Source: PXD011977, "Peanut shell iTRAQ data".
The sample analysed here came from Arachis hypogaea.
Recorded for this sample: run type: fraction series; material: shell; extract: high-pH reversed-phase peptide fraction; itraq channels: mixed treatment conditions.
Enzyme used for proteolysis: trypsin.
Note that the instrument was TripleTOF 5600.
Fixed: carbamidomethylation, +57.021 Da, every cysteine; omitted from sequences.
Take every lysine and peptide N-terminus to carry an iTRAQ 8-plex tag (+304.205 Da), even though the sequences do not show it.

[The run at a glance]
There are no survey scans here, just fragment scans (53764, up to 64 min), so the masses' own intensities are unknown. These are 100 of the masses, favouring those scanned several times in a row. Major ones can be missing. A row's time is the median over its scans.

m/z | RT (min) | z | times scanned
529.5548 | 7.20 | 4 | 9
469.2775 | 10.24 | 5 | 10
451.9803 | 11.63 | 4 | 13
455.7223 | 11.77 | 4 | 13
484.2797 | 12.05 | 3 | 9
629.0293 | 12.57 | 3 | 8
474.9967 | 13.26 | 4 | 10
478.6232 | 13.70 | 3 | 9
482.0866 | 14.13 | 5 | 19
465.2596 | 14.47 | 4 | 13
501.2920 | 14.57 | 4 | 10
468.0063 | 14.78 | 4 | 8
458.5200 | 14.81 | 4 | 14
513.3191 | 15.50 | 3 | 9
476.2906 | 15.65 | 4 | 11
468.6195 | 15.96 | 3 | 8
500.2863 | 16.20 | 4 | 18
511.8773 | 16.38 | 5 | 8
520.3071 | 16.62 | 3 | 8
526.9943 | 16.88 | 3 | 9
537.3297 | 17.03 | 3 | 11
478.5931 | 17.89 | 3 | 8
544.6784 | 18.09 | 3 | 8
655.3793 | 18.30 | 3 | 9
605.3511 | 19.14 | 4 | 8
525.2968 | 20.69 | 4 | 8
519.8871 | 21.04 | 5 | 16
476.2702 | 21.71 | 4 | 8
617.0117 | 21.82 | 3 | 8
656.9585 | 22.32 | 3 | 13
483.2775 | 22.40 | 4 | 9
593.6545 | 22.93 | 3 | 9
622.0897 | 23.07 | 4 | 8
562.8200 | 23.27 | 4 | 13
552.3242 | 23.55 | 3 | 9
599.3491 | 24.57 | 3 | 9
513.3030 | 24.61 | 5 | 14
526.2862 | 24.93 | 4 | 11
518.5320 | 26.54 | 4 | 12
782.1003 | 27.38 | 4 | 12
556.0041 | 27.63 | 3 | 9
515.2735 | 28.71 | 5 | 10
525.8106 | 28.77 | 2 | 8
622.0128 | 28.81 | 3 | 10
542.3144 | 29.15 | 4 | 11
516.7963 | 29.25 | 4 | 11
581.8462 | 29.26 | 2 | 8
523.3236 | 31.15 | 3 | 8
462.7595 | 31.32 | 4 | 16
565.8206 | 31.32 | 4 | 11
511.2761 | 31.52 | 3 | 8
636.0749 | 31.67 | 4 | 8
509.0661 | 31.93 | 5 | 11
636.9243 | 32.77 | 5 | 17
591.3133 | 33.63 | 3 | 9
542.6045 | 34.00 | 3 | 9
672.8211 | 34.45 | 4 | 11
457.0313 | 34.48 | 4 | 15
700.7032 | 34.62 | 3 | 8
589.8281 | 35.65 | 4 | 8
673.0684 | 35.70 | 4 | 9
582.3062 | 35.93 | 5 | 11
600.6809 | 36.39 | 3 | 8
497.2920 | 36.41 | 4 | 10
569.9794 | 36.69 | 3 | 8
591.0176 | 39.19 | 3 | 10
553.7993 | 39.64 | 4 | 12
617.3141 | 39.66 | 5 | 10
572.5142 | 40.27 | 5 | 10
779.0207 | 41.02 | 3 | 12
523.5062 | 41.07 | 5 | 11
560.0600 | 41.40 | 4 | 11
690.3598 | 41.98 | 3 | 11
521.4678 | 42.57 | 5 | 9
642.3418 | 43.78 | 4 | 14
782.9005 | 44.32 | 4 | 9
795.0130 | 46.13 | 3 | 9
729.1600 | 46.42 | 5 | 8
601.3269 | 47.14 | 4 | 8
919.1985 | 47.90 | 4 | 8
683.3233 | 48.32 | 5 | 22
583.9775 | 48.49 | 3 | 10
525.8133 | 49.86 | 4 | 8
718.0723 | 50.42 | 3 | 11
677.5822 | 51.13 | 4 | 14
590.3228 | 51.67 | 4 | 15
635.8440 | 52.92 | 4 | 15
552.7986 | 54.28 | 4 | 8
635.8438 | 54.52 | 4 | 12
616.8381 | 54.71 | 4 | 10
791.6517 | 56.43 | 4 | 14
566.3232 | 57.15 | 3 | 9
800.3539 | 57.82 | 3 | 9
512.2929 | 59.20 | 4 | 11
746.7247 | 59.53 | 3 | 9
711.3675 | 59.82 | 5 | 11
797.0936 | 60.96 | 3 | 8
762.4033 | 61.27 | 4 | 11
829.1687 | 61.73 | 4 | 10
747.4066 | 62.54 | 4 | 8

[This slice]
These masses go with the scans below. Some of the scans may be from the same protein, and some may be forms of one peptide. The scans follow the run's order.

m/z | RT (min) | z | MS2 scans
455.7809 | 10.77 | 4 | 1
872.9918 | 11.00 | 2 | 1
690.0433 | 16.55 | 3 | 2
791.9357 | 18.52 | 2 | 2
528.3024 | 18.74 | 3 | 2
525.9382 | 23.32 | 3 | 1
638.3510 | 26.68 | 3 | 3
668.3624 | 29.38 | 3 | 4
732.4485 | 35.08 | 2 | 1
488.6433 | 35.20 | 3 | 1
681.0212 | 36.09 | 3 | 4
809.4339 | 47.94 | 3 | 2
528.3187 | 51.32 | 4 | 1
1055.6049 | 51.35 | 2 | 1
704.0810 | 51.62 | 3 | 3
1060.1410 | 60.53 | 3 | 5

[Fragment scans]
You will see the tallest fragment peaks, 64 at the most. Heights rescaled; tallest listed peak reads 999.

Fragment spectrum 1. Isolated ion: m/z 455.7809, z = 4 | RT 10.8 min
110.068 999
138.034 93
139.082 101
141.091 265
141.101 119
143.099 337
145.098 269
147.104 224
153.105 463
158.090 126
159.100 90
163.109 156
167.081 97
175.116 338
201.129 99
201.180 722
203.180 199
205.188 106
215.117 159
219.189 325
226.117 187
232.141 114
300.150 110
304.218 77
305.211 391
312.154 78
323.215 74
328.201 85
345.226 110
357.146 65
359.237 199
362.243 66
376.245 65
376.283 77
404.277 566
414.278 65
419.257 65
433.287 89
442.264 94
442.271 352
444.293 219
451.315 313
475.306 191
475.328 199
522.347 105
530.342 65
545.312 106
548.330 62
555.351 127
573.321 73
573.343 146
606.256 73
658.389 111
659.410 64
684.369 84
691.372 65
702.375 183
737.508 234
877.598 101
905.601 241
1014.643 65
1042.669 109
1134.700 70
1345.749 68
Putative peptide: VAPNKEEVLGR
Confidence in the match: almost certain, 99%
From: C2 domain-containing protein (Ahy_A02g007528, A0A445ECN7)
Marked peaks:
110.068 999 ?
138.034 93 ?
139.082 101 ?
141.091 265 ?
141.101 119 ?
143.099 337 ?
145.098 269 ?
147.104 224 ?
153.105 463 ?
158.090 126 y1-NH3
159.100 90 ?
163.109 156 ?
167.081 97 ?
175.116 338 y1
201.129 99 ?
201.180 722 ?
203.180 199 ?
205.188 106 ?
215.117 159 y2-NH3
219.189 325 ?
226.117 187 ?
232.141 114 y2
300.150 110 ?
304.218 77 ?
305.211 391 cleaved tag
312.154 78 ?
323.215 74 ?
328.201 85 y3-NH3
345.226 110 y3
357.146 65 ?
359.237 199 ?
362.243 66 ?
376.245 65 ?
376.283 77 a1
404.277 566 b1
414.278 65 ?
419.257 65 ?
433.287 89 ?
442.264 94 ?
442.271 352 ?
444.293 219 y4
451.315 313 ?
475.306 191 ?
475.328 199 ?
522.347 105 ?
530.342 65 ?
545.312 106 ?
548.330 62 ?
555.351 127 ?
573.321 73 ?
573.343 146 y5
606.256 73 ?
658.389 111 ?
659.410 64 ?
684.369 84 y6-H2O
691.372 65 ?
702.375 183 y6
737.508 234 ?
877.598 101 ?
905.601 241 ?
1014.643 65 ?
1042.669 109 ?
1134.700 70 y7
1345.749 68 y9

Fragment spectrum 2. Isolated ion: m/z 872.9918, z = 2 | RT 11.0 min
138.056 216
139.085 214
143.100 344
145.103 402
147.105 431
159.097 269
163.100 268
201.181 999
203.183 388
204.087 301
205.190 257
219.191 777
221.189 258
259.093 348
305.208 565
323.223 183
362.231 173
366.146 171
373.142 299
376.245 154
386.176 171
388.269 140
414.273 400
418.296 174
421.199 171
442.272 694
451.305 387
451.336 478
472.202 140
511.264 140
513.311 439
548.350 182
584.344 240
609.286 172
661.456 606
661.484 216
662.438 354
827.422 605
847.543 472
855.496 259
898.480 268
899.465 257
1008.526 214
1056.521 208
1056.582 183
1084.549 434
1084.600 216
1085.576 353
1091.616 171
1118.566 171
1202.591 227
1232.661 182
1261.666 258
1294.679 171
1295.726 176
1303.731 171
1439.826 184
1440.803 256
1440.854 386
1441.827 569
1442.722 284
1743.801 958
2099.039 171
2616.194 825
Putative peptide: HAANEAWPIK
Confidence in the match: almost certain, 99%
From: Alpha-mannosidase (Ahy_B08g089041, A0A444XWI3)
Marked peaks:
138.056 216 ?
139.085 214 ?
143.100 344 ?
145.103 402 ?
147.105 431 ?
159.097 269 ?
163.100 268 ?
201.181 999 ?
203.183 388 ?
204.087 301 ?
205.190 257 ?
219.191 777 ?
221.189 258 ?
259.093 348 ?
305.208 565 ?
323.223 183 ?
362.231 173 ?
366.146 171 ?
373.142 299 ?
376.245 154 ?
386.176 171 ?
388.269 140 ?
414.273 400 a1
418.296 174 ?
421.199 171 ?
442.272 694 b1
451.305 387 ?
451.336 478 ?
472.202 140 ?
511.264 140 ?
513.311 439 b2
548.350 182 ?
584.344 240 b3
609.286 172 ?
661.456 606 y3
661.484 216 ?
662.438 354 ?
827.422 605 b5
847.543 472 y4
855.496 259 ?
898.480 268 b6
899.465 257 ?
1008.526 214 ?
1056.521 208 ?
1056.582 183 ?
1084.549 434 b7
1084.600 216 ?
1085.576 353 ?
1091.616 171 ?
1118.566 171 ?
1202.591 227 ?
1232.661 182 ?
1261.666 258 ?
1294.679 171 b9
1295.726 176 ?
1303.731 171 y9
1439.826 184 ?
1440.803 256 ?
1440.854 386 ?
1441.827 569 ?
1442.722 284 ?
1743.801 958 ?
2099.039 171 ?
2616.194 825 ?

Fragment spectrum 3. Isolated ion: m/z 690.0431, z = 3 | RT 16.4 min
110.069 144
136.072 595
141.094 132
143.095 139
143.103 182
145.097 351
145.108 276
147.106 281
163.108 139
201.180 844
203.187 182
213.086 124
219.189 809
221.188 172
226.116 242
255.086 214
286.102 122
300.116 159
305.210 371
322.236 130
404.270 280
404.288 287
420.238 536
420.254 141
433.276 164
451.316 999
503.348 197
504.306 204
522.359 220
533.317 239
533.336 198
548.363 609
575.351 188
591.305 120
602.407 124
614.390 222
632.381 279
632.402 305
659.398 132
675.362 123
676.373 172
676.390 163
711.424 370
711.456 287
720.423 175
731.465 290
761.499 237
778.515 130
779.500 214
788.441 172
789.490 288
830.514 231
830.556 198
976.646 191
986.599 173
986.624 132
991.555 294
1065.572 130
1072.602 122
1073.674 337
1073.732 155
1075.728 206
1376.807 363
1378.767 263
Putative peptide: QAATISDTYTPYK isolated at M+1
Confidence in the match: almost certain, 99%
From: Alpha-mannosidase (Ahy_B08g089041, A0A444XWI3)
Marked peaks:
110.069 144 ?
136.072 595 ?
141.094 132 ?
143.095 139 ?
143.103 182 ?
145.097 351 ?
145.108 276 ?
147.106 281 ?
163.108 139 ?
201.180 844 ?
203.187 182 ?
213.086 124 ?
219.189 809 ?
221.188 172 ?
226.116 242 ?
255.086 214 ?
286.102 122 ?
300.116 159 ?
305.210 371 ?
322.236 130 ?
404.270 280 ?
404.288 287 ?
420.238 536 ?
420.254 141 ?
433.276 164 b1
451.316 999 y1
503.348 197 ?
504.306 204 b2
522.359 220 ?
533.317 239 ?
533.336 198 ?
548.363 609 ?
575.351 188 b3
591.305 120 ?
602.407 124 ?
614.390 222 y2
632.381 279 ?
632.402 305 ?
659.398 132 ?
675.362 123 ?
676.373 172 ?
676.390 163 b4
711.424 370 y3
711.456 287 ?
720.423 175 ?
731.465 290 ?
761.499 237 ?
778.515 130 ?
779.500 214 ?
788.441 172 ?
789.490 288 b5
830.514 231 ?
830.556 198 ?
976.646 191 ?
986.599 173 ?
986.624 132 ?
991.555 294 b7
1065.572 130 ?
1072.602 122 ?
1073.674 337 ?
1073.732 155 ?
1075.728 206 ?
1376.807 363 ?
1378.767 263 ?

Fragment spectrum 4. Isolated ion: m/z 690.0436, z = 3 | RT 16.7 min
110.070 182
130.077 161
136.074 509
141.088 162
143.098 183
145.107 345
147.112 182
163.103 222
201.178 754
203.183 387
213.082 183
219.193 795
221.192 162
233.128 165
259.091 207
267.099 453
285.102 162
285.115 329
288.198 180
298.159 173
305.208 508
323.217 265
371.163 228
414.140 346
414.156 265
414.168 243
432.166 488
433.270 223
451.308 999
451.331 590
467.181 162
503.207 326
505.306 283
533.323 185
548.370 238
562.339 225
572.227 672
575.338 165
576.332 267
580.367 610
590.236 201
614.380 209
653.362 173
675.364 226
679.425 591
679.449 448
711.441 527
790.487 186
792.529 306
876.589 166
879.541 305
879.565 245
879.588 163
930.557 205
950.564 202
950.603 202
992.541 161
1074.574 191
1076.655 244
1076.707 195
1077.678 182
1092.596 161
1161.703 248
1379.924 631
Putative peptide: QAATISDTYTPYK isolated at M+1
Confidence in the match: about even, 50%
From: Alpha-mannosidase (Ahy_B08g089041, A0A444XWI3), if the peptide is right
Marked peaks:
110.070 182 ?
130.077 161 ?
136.074 509 Y immonium
141.088 162 ?
143.098 183 ?
145.107 345 ?
147.112 182 ?
163.103 222 ?
201.178 754 ?
203.183 387 ?
213.082 183 ?
219.193 795 ?
221.192 162 ?
233.128 165 ?
259.091 207 ?
267.099 453 ?
285.102 162 ?
285.115 329 ?
288.198 180 ?
298.159 173 ?
305.208 508 ?
323.217 265 ?
371.163 228 ?
414.140 346 ?
414.156 265 ?
414.168 243 ?
432.166 488 ?
433.270 223 b1
451.308 999 ?
451.331 590 ?
467.181 162 ?
503.207 326 ?
505.306 283 ?
533.323 185 ?
548.370 238 ?
562.339 225 ?
572.227 672 ?
575.338 165 b3
576.332 267 ?
580.367 610 ?
590.236 201 ?
614.380 209 y2
653.362 173 ?
675.364 226 ?
679.425 591 ?
679.449 448 ?
711.441 527 y3
790.487 186 ?
792.529 306 ?
876.589 166 ?
879.541 305 ?
879.565 245 ?
879.588 163 ?
930.557 205 ?
950.564 202 ?
950.603 202 ?
992.541 161 ?
1074.574 191 b8-H2O
1076.655 244 ?
1076.707 195 ?
1077.678 182 ?
1092.596 161 b8
1161.703 248 ?
1379.924 631 ?

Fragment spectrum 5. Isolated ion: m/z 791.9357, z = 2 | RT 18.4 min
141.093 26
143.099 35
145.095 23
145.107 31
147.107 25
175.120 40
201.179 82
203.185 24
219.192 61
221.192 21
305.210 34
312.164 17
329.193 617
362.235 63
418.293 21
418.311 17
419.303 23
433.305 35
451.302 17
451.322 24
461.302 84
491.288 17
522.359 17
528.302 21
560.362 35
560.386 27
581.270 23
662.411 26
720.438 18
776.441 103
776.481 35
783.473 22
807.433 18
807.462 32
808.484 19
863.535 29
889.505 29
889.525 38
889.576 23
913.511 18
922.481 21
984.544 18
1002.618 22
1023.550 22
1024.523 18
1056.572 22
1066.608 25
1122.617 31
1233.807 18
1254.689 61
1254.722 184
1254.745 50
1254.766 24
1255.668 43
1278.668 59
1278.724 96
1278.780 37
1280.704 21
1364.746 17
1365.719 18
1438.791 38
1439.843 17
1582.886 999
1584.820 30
Putative peptide: GVVTDIIHDPGR
Confidence in the match: almost certain, 99%
From: BHLH domain-containing protein (Ahy_A07g037327, A0A445CIG2)
Marked peaks:
141.093 26 ?
143.099 35 ?
145.095 23 ?
145.107 31 ?
147.107 25 ?
175.120 40 y1
201.179 82 ?
203.185 24 ?
219.192 61 ?
221.192 21 ?
305.210 34 cleaved tag
312.164 17 y3-NH3
329.193 617 y3
362.235 63 b1
418.293 21 ?
418.311 17 ?
419.303 23 ?
433.305 35 a2
451.302 17 ?
451.322 24 ?
461.302 84 b2
491.288 17 ?
522.359 17 ?
528.302 21 ?
560.362 35 b3
560.386 27 ?
581.270 23 y5
662.411 26 ?
720.438 18 ?
776.441 103 b5
776.481 35 ?
783.473 22 ?
807.433 18 y7
807.462 32 ?
808.484 19 ?
863.535 29 ?
889.505 29 ?
889.525 38 b6
889.576 23 ?
913.511 18 ?
922.481 21 y8
984.544 18 ?
1002.618 22 b7
1023.550 22 ?
1024.523 18 ?
1056.572 22 ?
1066.608 25 ?
1122.617 31 ?
1233.807 18 ?
1254.689 61 b9
1254.722 184 ?
1254.745 50 ?
1254.766 24 ?
1255.668 43 ?
1278.668 59 ?
1278.724 96 ?
1278.780 37 ?
1280.704 21 ?
1364.746 17 ?
1365.719 18 ?
1438.791 38 ?
1439.843 17 ?
1582.886 999 parent
1584.820 30 ?

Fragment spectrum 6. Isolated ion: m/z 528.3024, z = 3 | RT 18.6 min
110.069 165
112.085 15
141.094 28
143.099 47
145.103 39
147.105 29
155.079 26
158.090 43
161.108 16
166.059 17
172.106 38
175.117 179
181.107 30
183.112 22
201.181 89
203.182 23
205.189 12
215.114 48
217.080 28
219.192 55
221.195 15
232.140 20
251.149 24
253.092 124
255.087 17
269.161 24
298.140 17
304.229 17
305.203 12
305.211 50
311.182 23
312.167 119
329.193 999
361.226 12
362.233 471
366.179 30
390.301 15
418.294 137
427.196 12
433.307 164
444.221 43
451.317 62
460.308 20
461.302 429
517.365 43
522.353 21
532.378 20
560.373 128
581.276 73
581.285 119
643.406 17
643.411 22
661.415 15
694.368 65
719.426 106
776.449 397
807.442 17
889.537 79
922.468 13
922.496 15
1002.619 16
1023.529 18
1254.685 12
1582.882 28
The same neutral mass as scan 5, at another charge and at about the same time. Shared peaks include scan 5's b6, b7, b9, y1, y3, y5, y7 and y8.
Putative peptide: GVVTDIIHDPGR
Confidence in the match: almost certain, 99%
From: BHLH domain-containing protein (Ahy_A07g037327, A0A445CIG2)
Marked peaks:
110.069 165 H immonium
112.085 15 ?
141.094 28 ?
143.099 47 ?
145.103 39 ?
147.105 29 ?
155.079 26 ?
158.090 43 y1-NH3
161.108 16 ?
166.059 17 ?
172.106 38 ?
175.117 179 y1
181.107 30 ?
183.112 22 ?
201.181 89 ?
203.182 23 ?
205.189 12 ?
215.114 48 y2-NH3
217.080 28 internal TD
219.192 55 ?
221.195 15 ?
232.140 20 y2
251.149 24 internal IH
253.092 124 internal HD
255.087 17 ?
269.161 24 ?
298.140 17 ?
304.229 17 ?
305.203 12 ?
305.211 50 cleaved tag
311.182 23 y3-H2O
312.167 119 y3-NH3
329.193 999 y3
361.226 12 ?
362.233 471 b1
366.179 30 internal IHD
390.301 15 ?
418.294 137 ?
427.196 12 y4-NH3
433.307 164 a2
444.221 43 y4
451.317 62 ?
460.308 20 ?
461.302 429 b2
517.365 43 ?
522.353 21 ?
532.378 20 a3
560.373 128 b3
581.276 73 y5
581.285 119 ?
643.406 17 b4-H2O
643.411 22 ?
661.415 15 b4
694.368 65 y6
719.426 106 ?
776.449 397 b5
807.442 17 y7
889.537 79 b6
922.468 13 y8
922.496 15 ?
1002.619 16 b7
1023.529 18 y9
1254.685 12 b9
1582.882 28 parent

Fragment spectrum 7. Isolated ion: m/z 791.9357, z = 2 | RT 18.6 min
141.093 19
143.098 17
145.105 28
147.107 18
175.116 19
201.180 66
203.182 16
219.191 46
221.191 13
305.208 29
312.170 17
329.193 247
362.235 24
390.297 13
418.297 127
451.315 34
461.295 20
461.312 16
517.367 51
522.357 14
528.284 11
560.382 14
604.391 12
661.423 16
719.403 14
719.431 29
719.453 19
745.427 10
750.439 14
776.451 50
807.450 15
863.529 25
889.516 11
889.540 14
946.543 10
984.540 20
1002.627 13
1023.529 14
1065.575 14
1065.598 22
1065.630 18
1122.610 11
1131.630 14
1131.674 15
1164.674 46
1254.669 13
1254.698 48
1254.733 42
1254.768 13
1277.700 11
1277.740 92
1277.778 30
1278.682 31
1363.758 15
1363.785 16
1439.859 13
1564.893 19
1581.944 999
The same precursor as scan 5 and at about the same time. Recurring here: scan 5's b2, b5, b6, b7, b9, y1, y3 and y7.
Putative peptide: GVVTDIIHDPGR
Confidence in the match: almost certain, 99%
From: BHLH domain-containing protein (Ahy_A07g037327, A0A445CIG2)
Marked peaks:
141.093 19 ?
143.098 17 ?
145.105 28 ?
147.107 18 ?
175.116 19 y1
201.180 66 ?
203.182 16 ?
219.191 46 ?
221.191 13 ?
305.208 29 ?
312.170 17 y3-NH3
329.193 247 y3
362.235 24 b1
390.297 13 ?
418.297 127 ?
451.315 34 ?
461.295 20 b2
461.312 16 ?
517.367 51 ?
522.357 14 ?
528.284 11 ?
560.382 14 b3
604.391 12 ?
661.423 16 b4
719.403 14 ?
719.431 29 ?
719.453 19 ?
745.427 10 ?
750.439 14 ?
776.451 50 b5
807.450 15 y7
863.529 25 ?
889.516 11 ?
889.540 14 b6
946.543 10 ?
984.540 20 ?
1002.627 13 b7
1023.529 14 y9
1065.575 14 ?
1065.598 22 ?
1065.630 18 ?
1122.610 11 y10
1131.630 14 ?
1131.674 15 ?
1164.674 46 ?
1254.669 13 ?
1254.698 48 b9
1254.733 42 ?
1254.768 13 ?
1277.700 11 ?
1277.740 92 ?
1277.778 30 ?
1278.682 31 ?
1363.758 15 ?
1363.785 16 ?
1439.859 13 ?
1564.893 19 ?
1581.944 999 ?

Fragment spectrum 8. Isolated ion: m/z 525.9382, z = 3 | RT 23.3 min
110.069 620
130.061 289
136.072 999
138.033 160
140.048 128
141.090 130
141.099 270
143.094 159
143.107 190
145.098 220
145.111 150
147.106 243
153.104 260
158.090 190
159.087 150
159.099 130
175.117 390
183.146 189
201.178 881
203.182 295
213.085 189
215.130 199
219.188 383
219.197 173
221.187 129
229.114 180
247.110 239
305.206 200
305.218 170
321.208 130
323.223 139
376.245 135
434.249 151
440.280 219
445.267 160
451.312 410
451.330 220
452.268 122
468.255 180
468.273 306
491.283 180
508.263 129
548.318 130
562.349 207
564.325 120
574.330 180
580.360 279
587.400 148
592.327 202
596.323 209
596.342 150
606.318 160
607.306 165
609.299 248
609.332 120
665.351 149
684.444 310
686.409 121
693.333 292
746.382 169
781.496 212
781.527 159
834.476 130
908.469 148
Putative peptide: YQYAHTWFR
Confidence in the match: almost certain, 98%
From: Alpha-mannosidase (Ahy_B08g089041, A0A444XWI3)
Marked peaks:
110.069 620 H immonium
130.061 289 ?
136.072 999 Y immonium
138.033 160 ?
140.048 128 ?
141.090 130 ?
141.099 270 ?
143.094 159 ?
143.107 190 ?
145.098 220 ?
145.111 150 ?
147.106 243 ?
153.104 260 ?
158.090 190 y1-NH3
159.087 150 ?
159.099 130 ?
175.117 390 y1
183.146 189 ?
201.178 881 ?
203.182 295 ?
213.085 189 ?
215.130 199 ?
219.188 383 ?
219.197 173 ?
221.187 129 ?
229.114 180 ?
247.110 239 ?
305.206 200 ?
305.218 170 ?
321.208 130 ?
323.223 139 ?
376.245 135 ?
434.249 151 ?
440.280 219 a1
445.267 160 ?
451.312 410 ?
451.330 220 ?
452.268 122 ?
468.255 180 ?
468.273 306 b1
491.283 180 ?
508.263 129 y3
548.318 130 ?
562.349 207 ?
564.325 120 ?
574.330 180 ?
580.360 279 ?
587.400 148 ?
592.327 202 ?
596.323 209 ?
596.342 150 b2
606.318 160 ?
607.306 165 ?
609.299 248 y4
609.332 120 ?
665.351 149 ?
684.444 310 ?
686.409 121 ?
693.333 292 ?
746.382 169 y5
781.496 212 ?
781.527 159 ?
834.476 130 ?
908.469 148 ?

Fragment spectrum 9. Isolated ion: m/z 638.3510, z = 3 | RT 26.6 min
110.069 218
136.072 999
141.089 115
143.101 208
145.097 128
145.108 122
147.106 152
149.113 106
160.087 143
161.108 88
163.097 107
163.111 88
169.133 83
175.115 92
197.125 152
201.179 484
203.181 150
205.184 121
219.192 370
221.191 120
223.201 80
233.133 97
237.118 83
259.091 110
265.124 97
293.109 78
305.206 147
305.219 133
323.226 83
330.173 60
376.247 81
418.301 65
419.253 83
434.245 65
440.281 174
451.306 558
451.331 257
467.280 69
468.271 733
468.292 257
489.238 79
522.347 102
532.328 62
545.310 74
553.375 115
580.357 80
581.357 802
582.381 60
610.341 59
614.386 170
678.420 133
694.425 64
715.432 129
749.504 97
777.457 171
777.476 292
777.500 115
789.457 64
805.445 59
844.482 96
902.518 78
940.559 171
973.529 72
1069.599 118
Putative peptide: YLPVYEETYK
Confidence in the match: almost certain, 99%
From: VHS domain-containing protein (Ahy_A05g024876, A0A445D6X5)
Marked peaks:
110.069 218 ?
136.072 999 ?
141.089 115 ?
143.101 208 ?
145.097 128 ?
145.108 122 ?
147.106 152 ?
149.113 106 ?
160.087 143 ?
161.108 88 ?
163.097 107 ?
163.111 88 ?
169.133 83 ?
175.115 92 ?
197.125 152 ?
201.179 484 ?
203.181 150 ?
205.184 121 ?
219.192 370 ?
221.191 120 ?
223.201 80 ?
233.133 97 ?
237.118 83 ?
259.091 110 ?
265.124 97 ?
293.109 78 ?
305.206 147 ?
305.219 133 ?
323.226 83 ?
330.173 60 ?
376.247 81 ?
418.301 65 ?
419.253 83 ?
434.245 65 ?
440.281 174 a1
451.306 558 ?
451.331 257 y1
467.280 69 ?
468.271 733 b1
468.292 257 ?
489.238 79 internal PVYE
522.347 102 ?
532.328 62 ?
545.310 74 ?
553.375 115 a2
580.357 80 ?
581.357 802 b2
582.381 60 ?
610.341 59 ?
614.386 170 y2
678.420 133 b3
694.425 64 ?
715.432 129 y3
749.504 97 ?
777.457 171 ?
777.476 292 b4
777.500 115 ?
789.457 64 ?
805.445 59 ?
844.482 96 y4
902.518 78 ?
940.559 171 b5
973.529 72 y5
1069.599 118 b6

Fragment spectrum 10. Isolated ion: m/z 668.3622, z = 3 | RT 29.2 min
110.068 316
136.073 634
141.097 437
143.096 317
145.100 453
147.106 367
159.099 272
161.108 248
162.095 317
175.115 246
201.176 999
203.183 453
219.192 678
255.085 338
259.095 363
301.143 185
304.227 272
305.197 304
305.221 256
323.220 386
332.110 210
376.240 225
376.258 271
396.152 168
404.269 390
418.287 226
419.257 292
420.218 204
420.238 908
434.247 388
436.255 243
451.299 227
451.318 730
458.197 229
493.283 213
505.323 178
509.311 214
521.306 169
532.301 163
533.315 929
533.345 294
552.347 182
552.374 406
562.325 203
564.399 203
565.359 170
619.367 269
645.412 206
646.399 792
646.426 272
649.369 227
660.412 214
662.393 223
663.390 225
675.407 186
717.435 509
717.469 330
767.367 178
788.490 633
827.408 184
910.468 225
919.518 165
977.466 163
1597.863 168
Putative peptide: DLIAAFGTDDQTK
Confidence in the match: almost certain, 99%
From: C2H2-type domain-containing protein (Ahy_A01g002985, A0A445ERZ1)
Marked peaks:
110.068 316 ?
136.073 634 ?
141.097 437 ?
143.096 317 ?
145.100 453 ?
147.106 367 ?
159.099 272 ?
161.108 248 ?
162.095 317 ?
175.115 246 ?
201.176 999 ?
203.183 453 ?
219.192 678 ?
255.085 338 ?
259.095 363 ?
301.143 185 ?
304.227 272 ?
305.197 304 ?
305.221 256 ?
323.220 386 ?
332.110 210 ?
376.240 225 ?
376.258 271 ?
396.152 168 ?
404.269 390 ?
418.287 226 ?
419.257 292 ?
420.218 204 ?
420.238 908 b1
434.247 388 ?
436.255 243 ?
451.299 227 ?
451.318 730 y1
458.197 229 ?
493.283 213 ?
505.323 178 a2
509.311 214 ?
521.306 169 ?
532.301 163 ?
533.315 929 b2
533.345 294 ?
552.347 182 ?
552.374 406 y2
562.325 203 ?
564.399 203 ?
565.359 170 ?
619.367 269 ?
645.412 206 ?
646.399 792 b3
646.426 272 ?
649.369 227 ?
660.412 214 ?
662.393 223 ?
663.390 225 y3-NH3
675.407 186 ?
717.435 509 b4
717.469 330 ?
767.367 178 ?
788.490 633 b5
827.408 184 ?
910.468 225 y5
919.518 165 ?
977.466 163 ?
1597.863 168 ?

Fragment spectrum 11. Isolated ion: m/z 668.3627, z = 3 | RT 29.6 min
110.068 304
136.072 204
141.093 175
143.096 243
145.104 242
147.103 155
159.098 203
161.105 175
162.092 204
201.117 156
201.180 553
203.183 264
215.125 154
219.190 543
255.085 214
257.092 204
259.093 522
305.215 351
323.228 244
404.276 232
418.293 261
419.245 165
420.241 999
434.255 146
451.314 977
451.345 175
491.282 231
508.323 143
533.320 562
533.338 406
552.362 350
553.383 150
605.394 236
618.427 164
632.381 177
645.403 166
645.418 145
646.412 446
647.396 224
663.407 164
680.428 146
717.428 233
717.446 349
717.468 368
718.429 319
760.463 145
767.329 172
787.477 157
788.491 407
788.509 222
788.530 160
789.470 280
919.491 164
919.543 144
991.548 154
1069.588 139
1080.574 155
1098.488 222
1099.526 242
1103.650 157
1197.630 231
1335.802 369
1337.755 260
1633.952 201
Same precursor as scan 10 and at about the same time. Shared peaks include scan 10's b1, b2, b3, b4, b5, y1 and y2.
Putative peptide: DLIAAFGTDDQTK
Confidence in the match: almost certain, 99%
From: C2H2-type domain-containing protein (Ahy_A01g002985, A0A445ERZ1)
Marked peaks:
110.068 304 ?
136.072 204 ?
141.093 175 ?
143.096 243 ?
145.104 242 ?
147.103 155 ?
159.098 203 ?
161.105 175 ?
162.092 204 ?
201.117 156 ?
201.180 553 ?
203.183 264 ?
215.125 154 ?
219.190 543 ?
255.085 214 ?
257.092 204 ?
259.093 522 ?
305.215 351 cleaved tag
323.228 244 ?
404.276 232 ?
418.293 261 ?
419.245 165 ?
420.241 999 b1
434.255 146 ?
451.314 977 y1
451.345 175 ?
491.282 231 ?
508.323 143 ?
533.320 562 b2
533.338 406 ?
552.362 350 y2
553.383 150 ?
605.394 236 ?
618.427 164 ?
632.381 177 ?
645.403 166 ?
645.418 145 ?
646.412 446 b3
647.396 224 ?
663.407 164 y3-NH3
680.428 146 y3
717.428 233 ?
717.446 349 b4
717.468 368 ?
718.429 319 ?
760.463 145 ?
767.329 172 ?
787.477 157 ?
788.491 407 b5
788.509 222 ?
788.530 160 ?
789.470 280 ?
919.491 164 ?
919.543 144 ?
991.548 154 ?
1069.588 139 ?
1080.574 155 ?
1098.488 222 ?
1099.526 242 ?
1103.650 157 ?
1197.630 231 ?
1335.802 369 ?
1337.755 260 ?
1633.952 201 ?

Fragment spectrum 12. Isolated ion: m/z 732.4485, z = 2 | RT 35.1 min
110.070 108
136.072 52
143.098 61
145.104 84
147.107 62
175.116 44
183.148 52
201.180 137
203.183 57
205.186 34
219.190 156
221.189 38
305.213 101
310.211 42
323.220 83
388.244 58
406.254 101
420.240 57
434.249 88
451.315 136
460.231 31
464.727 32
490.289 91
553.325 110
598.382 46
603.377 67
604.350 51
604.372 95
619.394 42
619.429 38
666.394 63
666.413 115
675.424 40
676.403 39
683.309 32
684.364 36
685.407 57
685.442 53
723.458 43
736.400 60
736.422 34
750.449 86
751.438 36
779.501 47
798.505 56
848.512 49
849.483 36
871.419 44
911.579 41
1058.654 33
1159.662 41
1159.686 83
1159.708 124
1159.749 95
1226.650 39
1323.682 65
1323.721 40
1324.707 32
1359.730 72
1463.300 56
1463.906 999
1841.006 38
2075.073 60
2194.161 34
Putative peptide: TFIISFK
Confidence in the match: almost certain, 99%
From: Alpha-mannosidase (Ahy_B08g089041, A0A444XWI3)
Marked peaks:
110.070 108 ?
136.072 52 ?
143.098 61 ?
145.104 84 ?
147.107 62 ?
175.116 44 ?
183.148 52 ?
201.180 137 ?
203.183 57 ?
205.186 34 ?
219.190 156 ?
221.189 38 ?
305.213 101 cleaved tag
310.211 42 ?
323.220 83 ?
388.244 58 ?
406.254 101 b1
420.240 57 ?
434.249 88 ?
451.315 136 y1
460.231 31 ?
464.727 32 ?
490.289 91 ?
553.325 110 b2
598.382 46 y2
603.377 67 ?
604.350 51 ?
604.372 95 ?
619.394 42 ?
619.429 38 ?
666.394 63 ?
666.413 115 b3
675.424 40 ?
676.403 39 ?
683.309 32 ?
684.364 36 ?
685.407 57 y3
685.442 53 ?
723.458 43 parent-H2O++
736.400 60 ?
736.422 34 ?
750.449 86 ?
751.438 36 ?
779.501 47 b4
798.505 56 y4
848.512 49 b5-H2O
849.483 36 ?
871.419 44 ?
911.579 41 y5
1058.654 33 y6
1159.662 41 ?
1159.686 83 ?
1159.708 124 ?
1159.749 95 ?
1226.650 39 ?
1323.682 65 ?
1323.721 40 ?
1324.707 32 ?
1359.730 72 ?
1463.300 56 ?
1463.906 999 parent
1841.006 38 ?
2075.073 60 ?
2194.161 34 ?

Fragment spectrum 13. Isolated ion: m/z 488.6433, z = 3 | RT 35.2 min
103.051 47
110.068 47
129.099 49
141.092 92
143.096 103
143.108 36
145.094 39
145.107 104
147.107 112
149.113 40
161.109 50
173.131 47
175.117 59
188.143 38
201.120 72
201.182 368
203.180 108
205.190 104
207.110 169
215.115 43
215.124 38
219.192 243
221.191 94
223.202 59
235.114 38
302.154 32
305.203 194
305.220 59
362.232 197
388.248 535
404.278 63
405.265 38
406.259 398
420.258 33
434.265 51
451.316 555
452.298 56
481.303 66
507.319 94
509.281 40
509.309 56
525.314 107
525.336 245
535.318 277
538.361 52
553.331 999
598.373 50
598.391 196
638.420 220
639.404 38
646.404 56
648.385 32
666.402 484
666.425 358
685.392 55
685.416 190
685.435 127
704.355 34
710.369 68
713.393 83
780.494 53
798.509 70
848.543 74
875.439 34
The same neutral mass as scan 12, at another charge and at about the same time. The peaks in common include scan 12's b1, b2, b3, y1, y2, y3 and y4.
Putative peptide: TFIISFK
Confidence in the match: almost certain, 99%
From: Alpha-mannosidase (Ahy_B08g089041, A0A444XWI3)
Marked peaks:
103.051 47 ?
110.068 47 ?
129.099 49 ?
141.092 92 ?
143.096 103 ?
143.108 36 ?
145.094 39 ?
145.107 104 ?
147.107 112 ?
149.113 40 ?
161.109 50 ?
173.131 47 ?
175.117 59 ?
188.143 38 ?
201.120 72 ?
201.182 368 ?
203.180 108 ?
205.190 104 ?
207.110 169 ?
215.115 43 ?
215.124 38 ?
219.192 243 ?
221.191 94 ?
223.202 59 ?
235.114 38 ?
302.154 32 ?
305.203 194 ?
305.220 59 ?
362.232 197 ?
388.248 535 ?
404.278 63 ?
405.265 38 ?
406.259 398 b1
420.258 33 ?
434.265 51 ?
451.316 555 y1
452.298 56 ?
481.303 66 ?
507.319 94 ?
509.281 40 ?
509.309 56 ?
525.314 107 ?
525.336 245 a2
535.318 277 b2-H2O
538.361 52 ?
553.331 999 b2
598.373 50 ?
598.391 196 y2
638.420 220 a3
639.404 38 ?
646.404 56 ?
648.385 32 ?
666.402 484 b3
666.425 358 ?
685.392 55 ?
685.416 190 y3
685.435 127 ?
704.355 34 ?
710.369 68 ?
713.393 83 ?
780.494 53 y4-H2O
798.509 70 y4
848.543 74 ?
875.439 34 ?

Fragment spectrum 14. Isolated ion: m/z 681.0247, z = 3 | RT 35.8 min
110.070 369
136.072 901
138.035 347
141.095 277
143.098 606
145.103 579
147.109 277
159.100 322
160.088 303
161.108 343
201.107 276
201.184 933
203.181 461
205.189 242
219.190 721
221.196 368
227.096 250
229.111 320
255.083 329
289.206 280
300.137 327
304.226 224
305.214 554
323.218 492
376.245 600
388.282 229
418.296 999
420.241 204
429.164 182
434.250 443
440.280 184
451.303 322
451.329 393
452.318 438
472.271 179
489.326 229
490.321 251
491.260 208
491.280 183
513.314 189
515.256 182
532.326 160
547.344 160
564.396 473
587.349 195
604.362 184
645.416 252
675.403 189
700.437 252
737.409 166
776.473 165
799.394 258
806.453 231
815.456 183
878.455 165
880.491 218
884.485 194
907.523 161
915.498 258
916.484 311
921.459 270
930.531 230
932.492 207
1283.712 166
Putative peptide: unknown

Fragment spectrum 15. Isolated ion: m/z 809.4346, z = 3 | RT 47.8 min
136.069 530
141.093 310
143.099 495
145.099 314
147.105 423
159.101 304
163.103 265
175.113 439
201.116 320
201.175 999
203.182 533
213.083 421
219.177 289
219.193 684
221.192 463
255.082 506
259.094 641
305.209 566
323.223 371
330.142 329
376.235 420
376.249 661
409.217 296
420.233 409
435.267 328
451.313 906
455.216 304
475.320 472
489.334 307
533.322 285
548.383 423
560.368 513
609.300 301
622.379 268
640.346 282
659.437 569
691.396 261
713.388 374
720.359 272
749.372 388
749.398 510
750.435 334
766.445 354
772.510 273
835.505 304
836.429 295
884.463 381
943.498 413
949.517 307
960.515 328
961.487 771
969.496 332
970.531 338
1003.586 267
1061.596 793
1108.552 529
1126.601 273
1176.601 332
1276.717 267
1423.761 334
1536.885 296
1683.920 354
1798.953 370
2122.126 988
Putative peptide: ALAVLASASSVSTEREDFLR
Confidence in the match: more likely than not, 80%
From: Mitochondrial proton/calcium exchanger protein (Ahy_A03g010708, A0A445DN96), if the peptide is right
Marked peaks:
136.069 530 ?
141.093 310 ?
143.099 495 ?
145.099 314 ?
147.105 423 ?
159.101 304 ?
163.103 265 ?
175.113 439 ?
201.116 320 ?
201.175 999 ?
203.182 533 ?
213.083 421 ?
219.177 289 ?
219.193 684 ?
221.192 463 ?
255.082 506 ?
259.094 641 ?
305.209 566 cleaved tag
323.223 371 ?
330.142 329 ?
376.235 420 ?
376.249 661 b1
409.217 296 y6-H2O++
420.233 409 ?
435.267 328 y3
451.313 906 ?
455.216 304 ?
475.320 472 ?
489.334 307 b2
533.322 285 ?
548.383 423 ?
560.368 513 b3
609.300 301 ?
622.379 268 ?
640.346 282 ?
659.437 569 b4
691.396 261 ?
713.388 374 ?
720.359 272 ?
749.372 388 ?
749.398 510 ?
750.435 334 ?
766.445 354 ?
772.510 273 b5
835.505 304 ?
836.429 295 ?
884.463 381 ?
943.498 413 ?
949.517 307 ?
960.515 328 ?
961.487 771 ?
969.496 332 y18++
970.531 338 ?
1003.586 267 ?
1061.596 793 ?
1108.552 529 ?
1126.601 273 b19++
1176.601 332 ?
1276.717 267 ?
1423.761 334 ?
1536.885 296 ?
1683.920 354 ?
1798.953 370 ?
2122.126 988 ?

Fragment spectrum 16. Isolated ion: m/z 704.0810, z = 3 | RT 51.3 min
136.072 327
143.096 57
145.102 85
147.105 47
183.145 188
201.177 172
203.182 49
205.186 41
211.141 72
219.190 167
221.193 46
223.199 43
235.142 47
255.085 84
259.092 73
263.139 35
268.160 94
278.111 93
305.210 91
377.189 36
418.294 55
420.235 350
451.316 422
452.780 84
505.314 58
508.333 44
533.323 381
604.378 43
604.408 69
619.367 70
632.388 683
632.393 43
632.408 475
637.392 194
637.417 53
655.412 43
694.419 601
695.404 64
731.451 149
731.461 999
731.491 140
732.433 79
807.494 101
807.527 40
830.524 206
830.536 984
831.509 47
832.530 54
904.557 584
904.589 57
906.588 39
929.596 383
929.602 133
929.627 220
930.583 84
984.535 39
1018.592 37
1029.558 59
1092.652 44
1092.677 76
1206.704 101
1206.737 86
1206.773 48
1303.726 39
Putative peptide: DLVVVVYNPLGWK
Confidence in the match: almost certain, 99%
From: Alpha-mannosidase (Ahy_B08g089041, A0A444XWI3)
Marked peaks:
136.072 327 ?
143.096 57 ?
145.102 85 ?
147.105 47 ?
183.145 188 ?
201.177 172 ?
203.182 49 ?
205.186 41 ?
211.141 72 internal PL
219.190 167 ?
221.193 46 ?
223.199 43 ?
235.142 47 internal VY-CO
255.085 84 ?
259.092 73 ?
263.139 35 internal VY
268.160 94 ?
278.111 93 internal YN
305.210 91 cleaved tag
377.189 36 ?
418.294 55 ?
420.235 350 b1
451.316 422 y1
452.780 84 y5++
505.314 58 ?
508.333 44 ?
533.323 381 b2
604.378 43 ?
604.408 69 a3
619.367 70 ?
632.388 683 ?
632.393 43 b3
632.408 475 ?
637.392 194 y2
637.417 53 ?
655.412 43 ?
694.419 601 y3
695.404 64 ?
731.451 149 ?
731.461 999 b4
731.491 140 ?
732.433 79 ?
807.494 101 y4
807.527 40 ?
830.524 206 b5
830.536 984 ?
831.509 47 ?
832.530 54 ?
904.557 584 y5
904.589 57 ?
906.588 39 ?
929.596 383 b6
929.602 133 ?
929.627 220 ?
930.583 84 ?
984.535 39 ?
1018.592 37 y6
1029.558 59 ?
1092.652 44 b7
1092.677 76 ?
1206.704 101 b8
1206.737 86 ?
1206.773 48 ?
1303.726 39 ?

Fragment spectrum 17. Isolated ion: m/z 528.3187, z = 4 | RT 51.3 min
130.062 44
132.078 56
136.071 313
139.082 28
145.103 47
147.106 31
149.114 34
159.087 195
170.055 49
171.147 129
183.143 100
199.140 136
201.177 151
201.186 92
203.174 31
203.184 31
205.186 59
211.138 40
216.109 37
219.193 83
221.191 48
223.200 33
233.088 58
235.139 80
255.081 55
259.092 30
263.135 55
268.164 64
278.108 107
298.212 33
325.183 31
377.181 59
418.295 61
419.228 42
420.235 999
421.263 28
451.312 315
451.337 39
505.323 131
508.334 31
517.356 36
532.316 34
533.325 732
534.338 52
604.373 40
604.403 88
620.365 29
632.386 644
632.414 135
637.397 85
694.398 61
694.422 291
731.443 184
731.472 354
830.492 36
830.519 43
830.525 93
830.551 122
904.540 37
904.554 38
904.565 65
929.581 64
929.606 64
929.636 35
The same neutral mass as scan 16, at another charge and at about the same time. The peaks in common include that scan's b3, b4, b5, b6, y1, y2, y3 and y5.
Putative peptide: DLVVVVYNPLGWK
Confidence in the match: almost certain, 99%
From: Alpha-mannosidase (Ahy_B08g089041, A0A444XWI3)
Marked peaks:
130.062 44 ?
132.078 56 ?
136.071 313 ?
139.082 28 ?
145.103 47 ?
147.106 31 ?
149.114 34 ?
159.087 195 ?
170.055 49 ?
171.147 129 ?
183.143 100 ?
199.140 136 ?
201.177 151 ?
201.186 92 ?
203.174 31 ?
203.184 31 ?
205.186 59 ?
211.138 40 ?
216.109 37 ?
219.193 83 ?
221.191 48 ?
223.200 33 ?
233.088 58 ?
235.139 80 ?
255.081 55 ?
259.092 30 ?
263.135 55 ?
268.164 64 internal PLG
278.108 107 ?
298.212 33 internal VVV
325.183 31 ?
377.181 59 internal VYN
418.295 61 ?
419.228 42 ?
420.235 999 b1
421.263 28 ?
451.312 315 y1
451.337 39 ?
505.323 131 a2
508.334 31 ?
517.356 36 ?
532.316 34 ?
533.325 732 b2
534.338 52 ?
604.373 40 ?
604.403 88 a3
620.365 29 y2-NH3
632.386 644 b3
632.414 135 ?
637.397 85 y2
694.398 61 ?
694.422 291 y3
731.443 184 ?
731.472 354 b4
830.492 36 ?
830.519 43 ?
830.525 93 b5
830.551 122 ?
904.540 37 ?
904.554 38 y5
904.565 65 ?
929.581 64 ?
929.606 64 b6
929.636 35 ?

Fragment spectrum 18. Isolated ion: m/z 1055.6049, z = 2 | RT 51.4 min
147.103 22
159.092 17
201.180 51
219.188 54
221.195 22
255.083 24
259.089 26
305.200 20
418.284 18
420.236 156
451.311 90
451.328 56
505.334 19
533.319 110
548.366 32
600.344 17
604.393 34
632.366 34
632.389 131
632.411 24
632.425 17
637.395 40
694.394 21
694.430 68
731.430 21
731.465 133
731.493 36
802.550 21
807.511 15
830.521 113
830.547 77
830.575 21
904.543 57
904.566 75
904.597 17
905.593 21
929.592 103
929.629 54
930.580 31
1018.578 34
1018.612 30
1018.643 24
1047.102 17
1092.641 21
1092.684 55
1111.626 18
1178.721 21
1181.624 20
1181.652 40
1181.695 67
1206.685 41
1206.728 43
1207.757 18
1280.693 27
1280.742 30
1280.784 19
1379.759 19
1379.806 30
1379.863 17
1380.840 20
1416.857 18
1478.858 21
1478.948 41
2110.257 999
The same neutral mass as scan 16, in a different charge state and at about the same time. Recurring here: scan 16's b7, b8, y1, y2, y3, y4, y5 and y6.
Putative peptide: DLVVVVYNPLGWK
Confidence in the match: almost certain, 99%
From: Alpha-mannosidase (Ahy_B08g089041, A0A444XWI3)
Marked peaks:
147.103 22 ?
159.092 17 W immonium
201.180 51 ?
219.188 54 ?
221.195 22 ?
255.083 24 ?
259.089 26 ?
305.200 20 ?
418.284 18 ?
420.236 156 b1
451.311 90 y1
451.328 56 ?
505.334 19 a2
533.319 110 b2
548.366 32 ?
600.344 17 ?
604.393 34 a3
632.366 34 y8-NH3++
632.389 131 b3
632.411 24 ?
632.425 17 ?
637.395 40 y2
694.394 21 ?
694.430 68 y3
731.430 21 y10-NH3++
731.465 133 b4
731.493 36 ?
802.550 21 ?
807.511 15 y4
830.521 113 b5
830.547 77 ?
830.575 21 ?
904.543 57 ?
904.566 75 y5
904.597 17 ?
905.593 21 ?
929.592 103 b6
929.629 54 ?
930.580 31 ?
1018.578 34 ?
1018.612 30 y6
1018.643 24 ?
1047.102 17 parent-NH3++
1092.641 21 b7
1092.684 55 ?
1111.626 18 ?
1178.721 21 ?
1181.624 20 ?
1181.652 40 y7
1181.695 67 ?
1206.685 41 b8
1206.728 43 ?
1207.757 18 ?
1280.693 27 ?
1280.742 30 y8
1280.784 19 ?
1379.759 19 ?
1379.806 30 y9
1379.863 17 ?
1380.840 20 ?
1416.857 18 b10
1478.858 21 y10
1478.948 41 ?
2110.257 999 ?

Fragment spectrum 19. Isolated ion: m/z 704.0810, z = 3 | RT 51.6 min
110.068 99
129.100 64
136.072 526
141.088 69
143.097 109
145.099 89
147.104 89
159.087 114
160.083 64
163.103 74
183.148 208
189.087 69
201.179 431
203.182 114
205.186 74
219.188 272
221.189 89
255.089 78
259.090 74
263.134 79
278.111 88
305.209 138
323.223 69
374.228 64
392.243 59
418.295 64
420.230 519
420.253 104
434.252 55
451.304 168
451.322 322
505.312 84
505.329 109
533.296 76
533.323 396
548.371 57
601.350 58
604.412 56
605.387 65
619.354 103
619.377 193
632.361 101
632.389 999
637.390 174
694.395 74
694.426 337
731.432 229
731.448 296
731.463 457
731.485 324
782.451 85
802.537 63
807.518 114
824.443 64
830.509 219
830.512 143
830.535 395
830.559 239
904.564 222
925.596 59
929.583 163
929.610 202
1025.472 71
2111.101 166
The same precursor as scan 16 and at about the same time. Shared peaks include that scan's b3, b4, b5, b6, y1, y2, y3 and y5.
Putative peptide: DLVVVVYNPLGWK
Confidence in the match: almost certain, 99%
From: Alpha-mannosidase (Ahy_B08g089041, A0A444XWI3)
Marked peaks:
110.068 99 ?
129.100 64 ?
136.072 526 ?
141.088 69 ?
143.097 109 ?
145.099 89 ?
147.104 89 ?
159.087 114 ?
160.083 64 ?
163.103 74 ?
183.148 208 ?
189.087 69 ?
201.179 431 ?
203.182 114 ?
205.186 74 ?
219.188 272 ?
221.189 89 ?
255.089 78 ?
259.090 74 ?
263.134 79 ?
278.111 88 ?
305.209 138 ?
323.223 69 ?
374.228 64 ?
392.243 59 a1
418.295 64 ?
420.230 519 ?
420.253 104 ?
434.252 55 ?
451.304 168 ?
451.322 322 y1
505.312 84 ?
505.329 109 a2
533.296 76 ?
533.323 396 b2
548.371 57 ?
601.350 58 ?
604.412 56 a3
605.387 65 ?
619.354 103 ?
619.377 193 ?
632.361 101 y8-NH3++
632.389 999 b3
637.390 174 y2
694.395 74 ?
694.426 337 y3
731.432 229 y10-NH3++
731.448 296 ?
731.463 457 b4
731.485 324 ?
782.451 85 ?
802.537 63 a5
807.518 114 y4
824.443 64 ?
830.509 219 ?
830.512 143 ?
830.535 395 b5
830.559 239 ?
904.564 222 y5
925.596 59 ?
929.583 163 ?
929.610 202 b6
1025.472 71 ?
2111.101 166 ?

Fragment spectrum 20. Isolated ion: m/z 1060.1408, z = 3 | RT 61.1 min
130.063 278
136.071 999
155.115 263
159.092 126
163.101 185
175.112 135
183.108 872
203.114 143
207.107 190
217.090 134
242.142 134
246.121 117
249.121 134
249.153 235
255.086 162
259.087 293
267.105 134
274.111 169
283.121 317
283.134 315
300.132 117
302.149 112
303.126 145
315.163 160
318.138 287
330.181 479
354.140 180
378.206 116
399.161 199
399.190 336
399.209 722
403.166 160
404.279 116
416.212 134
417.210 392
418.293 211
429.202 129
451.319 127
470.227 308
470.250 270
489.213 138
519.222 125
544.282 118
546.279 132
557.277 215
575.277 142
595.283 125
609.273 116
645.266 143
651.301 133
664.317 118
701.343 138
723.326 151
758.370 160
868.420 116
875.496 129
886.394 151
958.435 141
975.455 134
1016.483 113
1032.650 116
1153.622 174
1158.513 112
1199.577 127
Putative peptide: unidentified

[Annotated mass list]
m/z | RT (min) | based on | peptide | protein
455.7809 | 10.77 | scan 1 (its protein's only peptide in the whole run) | VAPNKEEVLGR | C2 domain-containing protein (A0A445ECN7) (rests on one peptide)
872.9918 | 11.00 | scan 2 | HAANEAWPIK | Alpha-mannosidase (A0A444XWI3)
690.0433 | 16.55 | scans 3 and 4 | QAATISDTYTPYK isolated at M+1 | Alpha-mannosidase (A0A444XWI3)
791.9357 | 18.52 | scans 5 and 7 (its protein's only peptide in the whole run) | GVVTDIIHDPGR | BHLH domain-containing protein (A0A445CIG2) (rests on one peptide)
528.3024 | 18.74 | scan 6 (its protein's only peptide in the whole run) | GVVTDIIHDPGR | BHLH domain-containing protein (A0A445CIG2) (rests on one peptide)
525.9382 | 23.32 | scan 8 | YQYAHTWFR | Alpha-mannosidase (A0A444XWI3)
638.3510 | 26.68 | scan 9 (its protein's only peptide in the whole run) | YLPVYEETYK | VHS domain-containing protein (A0A445D6X5) (rests on one peptide)
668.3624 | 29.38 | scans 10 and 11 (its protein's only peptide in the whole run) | DLIAAFGTDDQTK | C2H2-type domain-containing protein (A0A445ERZ1) (rests on one peptide)
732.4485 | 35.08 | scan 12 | TFIISFK | Alpha-mannosidase (A0A444XWI3)
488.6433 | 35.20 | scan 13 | TFIISFK | Alpha-mannosidase (A0A444XWI3)
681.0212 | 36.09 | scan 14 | unassigned | -
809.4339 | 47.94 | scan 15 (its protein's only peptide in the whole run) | ALAVLASASSVSTEREDFLR (uncertain) | Mitochondrial proton/calcium exchanger protein (A0A445DN96), if the peptide is right (rests on one peptide)
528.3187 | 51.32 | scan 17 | DLVVVVYNPLGWK | Alpha-mannosidase (A0A444XWI3)
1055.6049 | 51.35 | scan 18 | DLVVVVYNPLGWK | Alpha-mannosidase (A0A444XWI3)
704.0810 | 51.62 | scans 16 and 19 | DLVVVVYNPLGWK | Alpha-mannosidase (A0A444XWI3)
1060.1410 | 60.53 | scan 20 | unassigned | -

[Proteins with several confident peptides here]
- Scans 2, 3, 8, 12, 13, 16, 17, 18 and 19: 5 peptides of Alpha-mannosidase (Ahy_B08g089041, A0A444XWI3). These scans cover residues 344-352, 382-391, 531-543, 623-635 and 1048-1054 of its 1055 residues. Scan 4 may belong here too.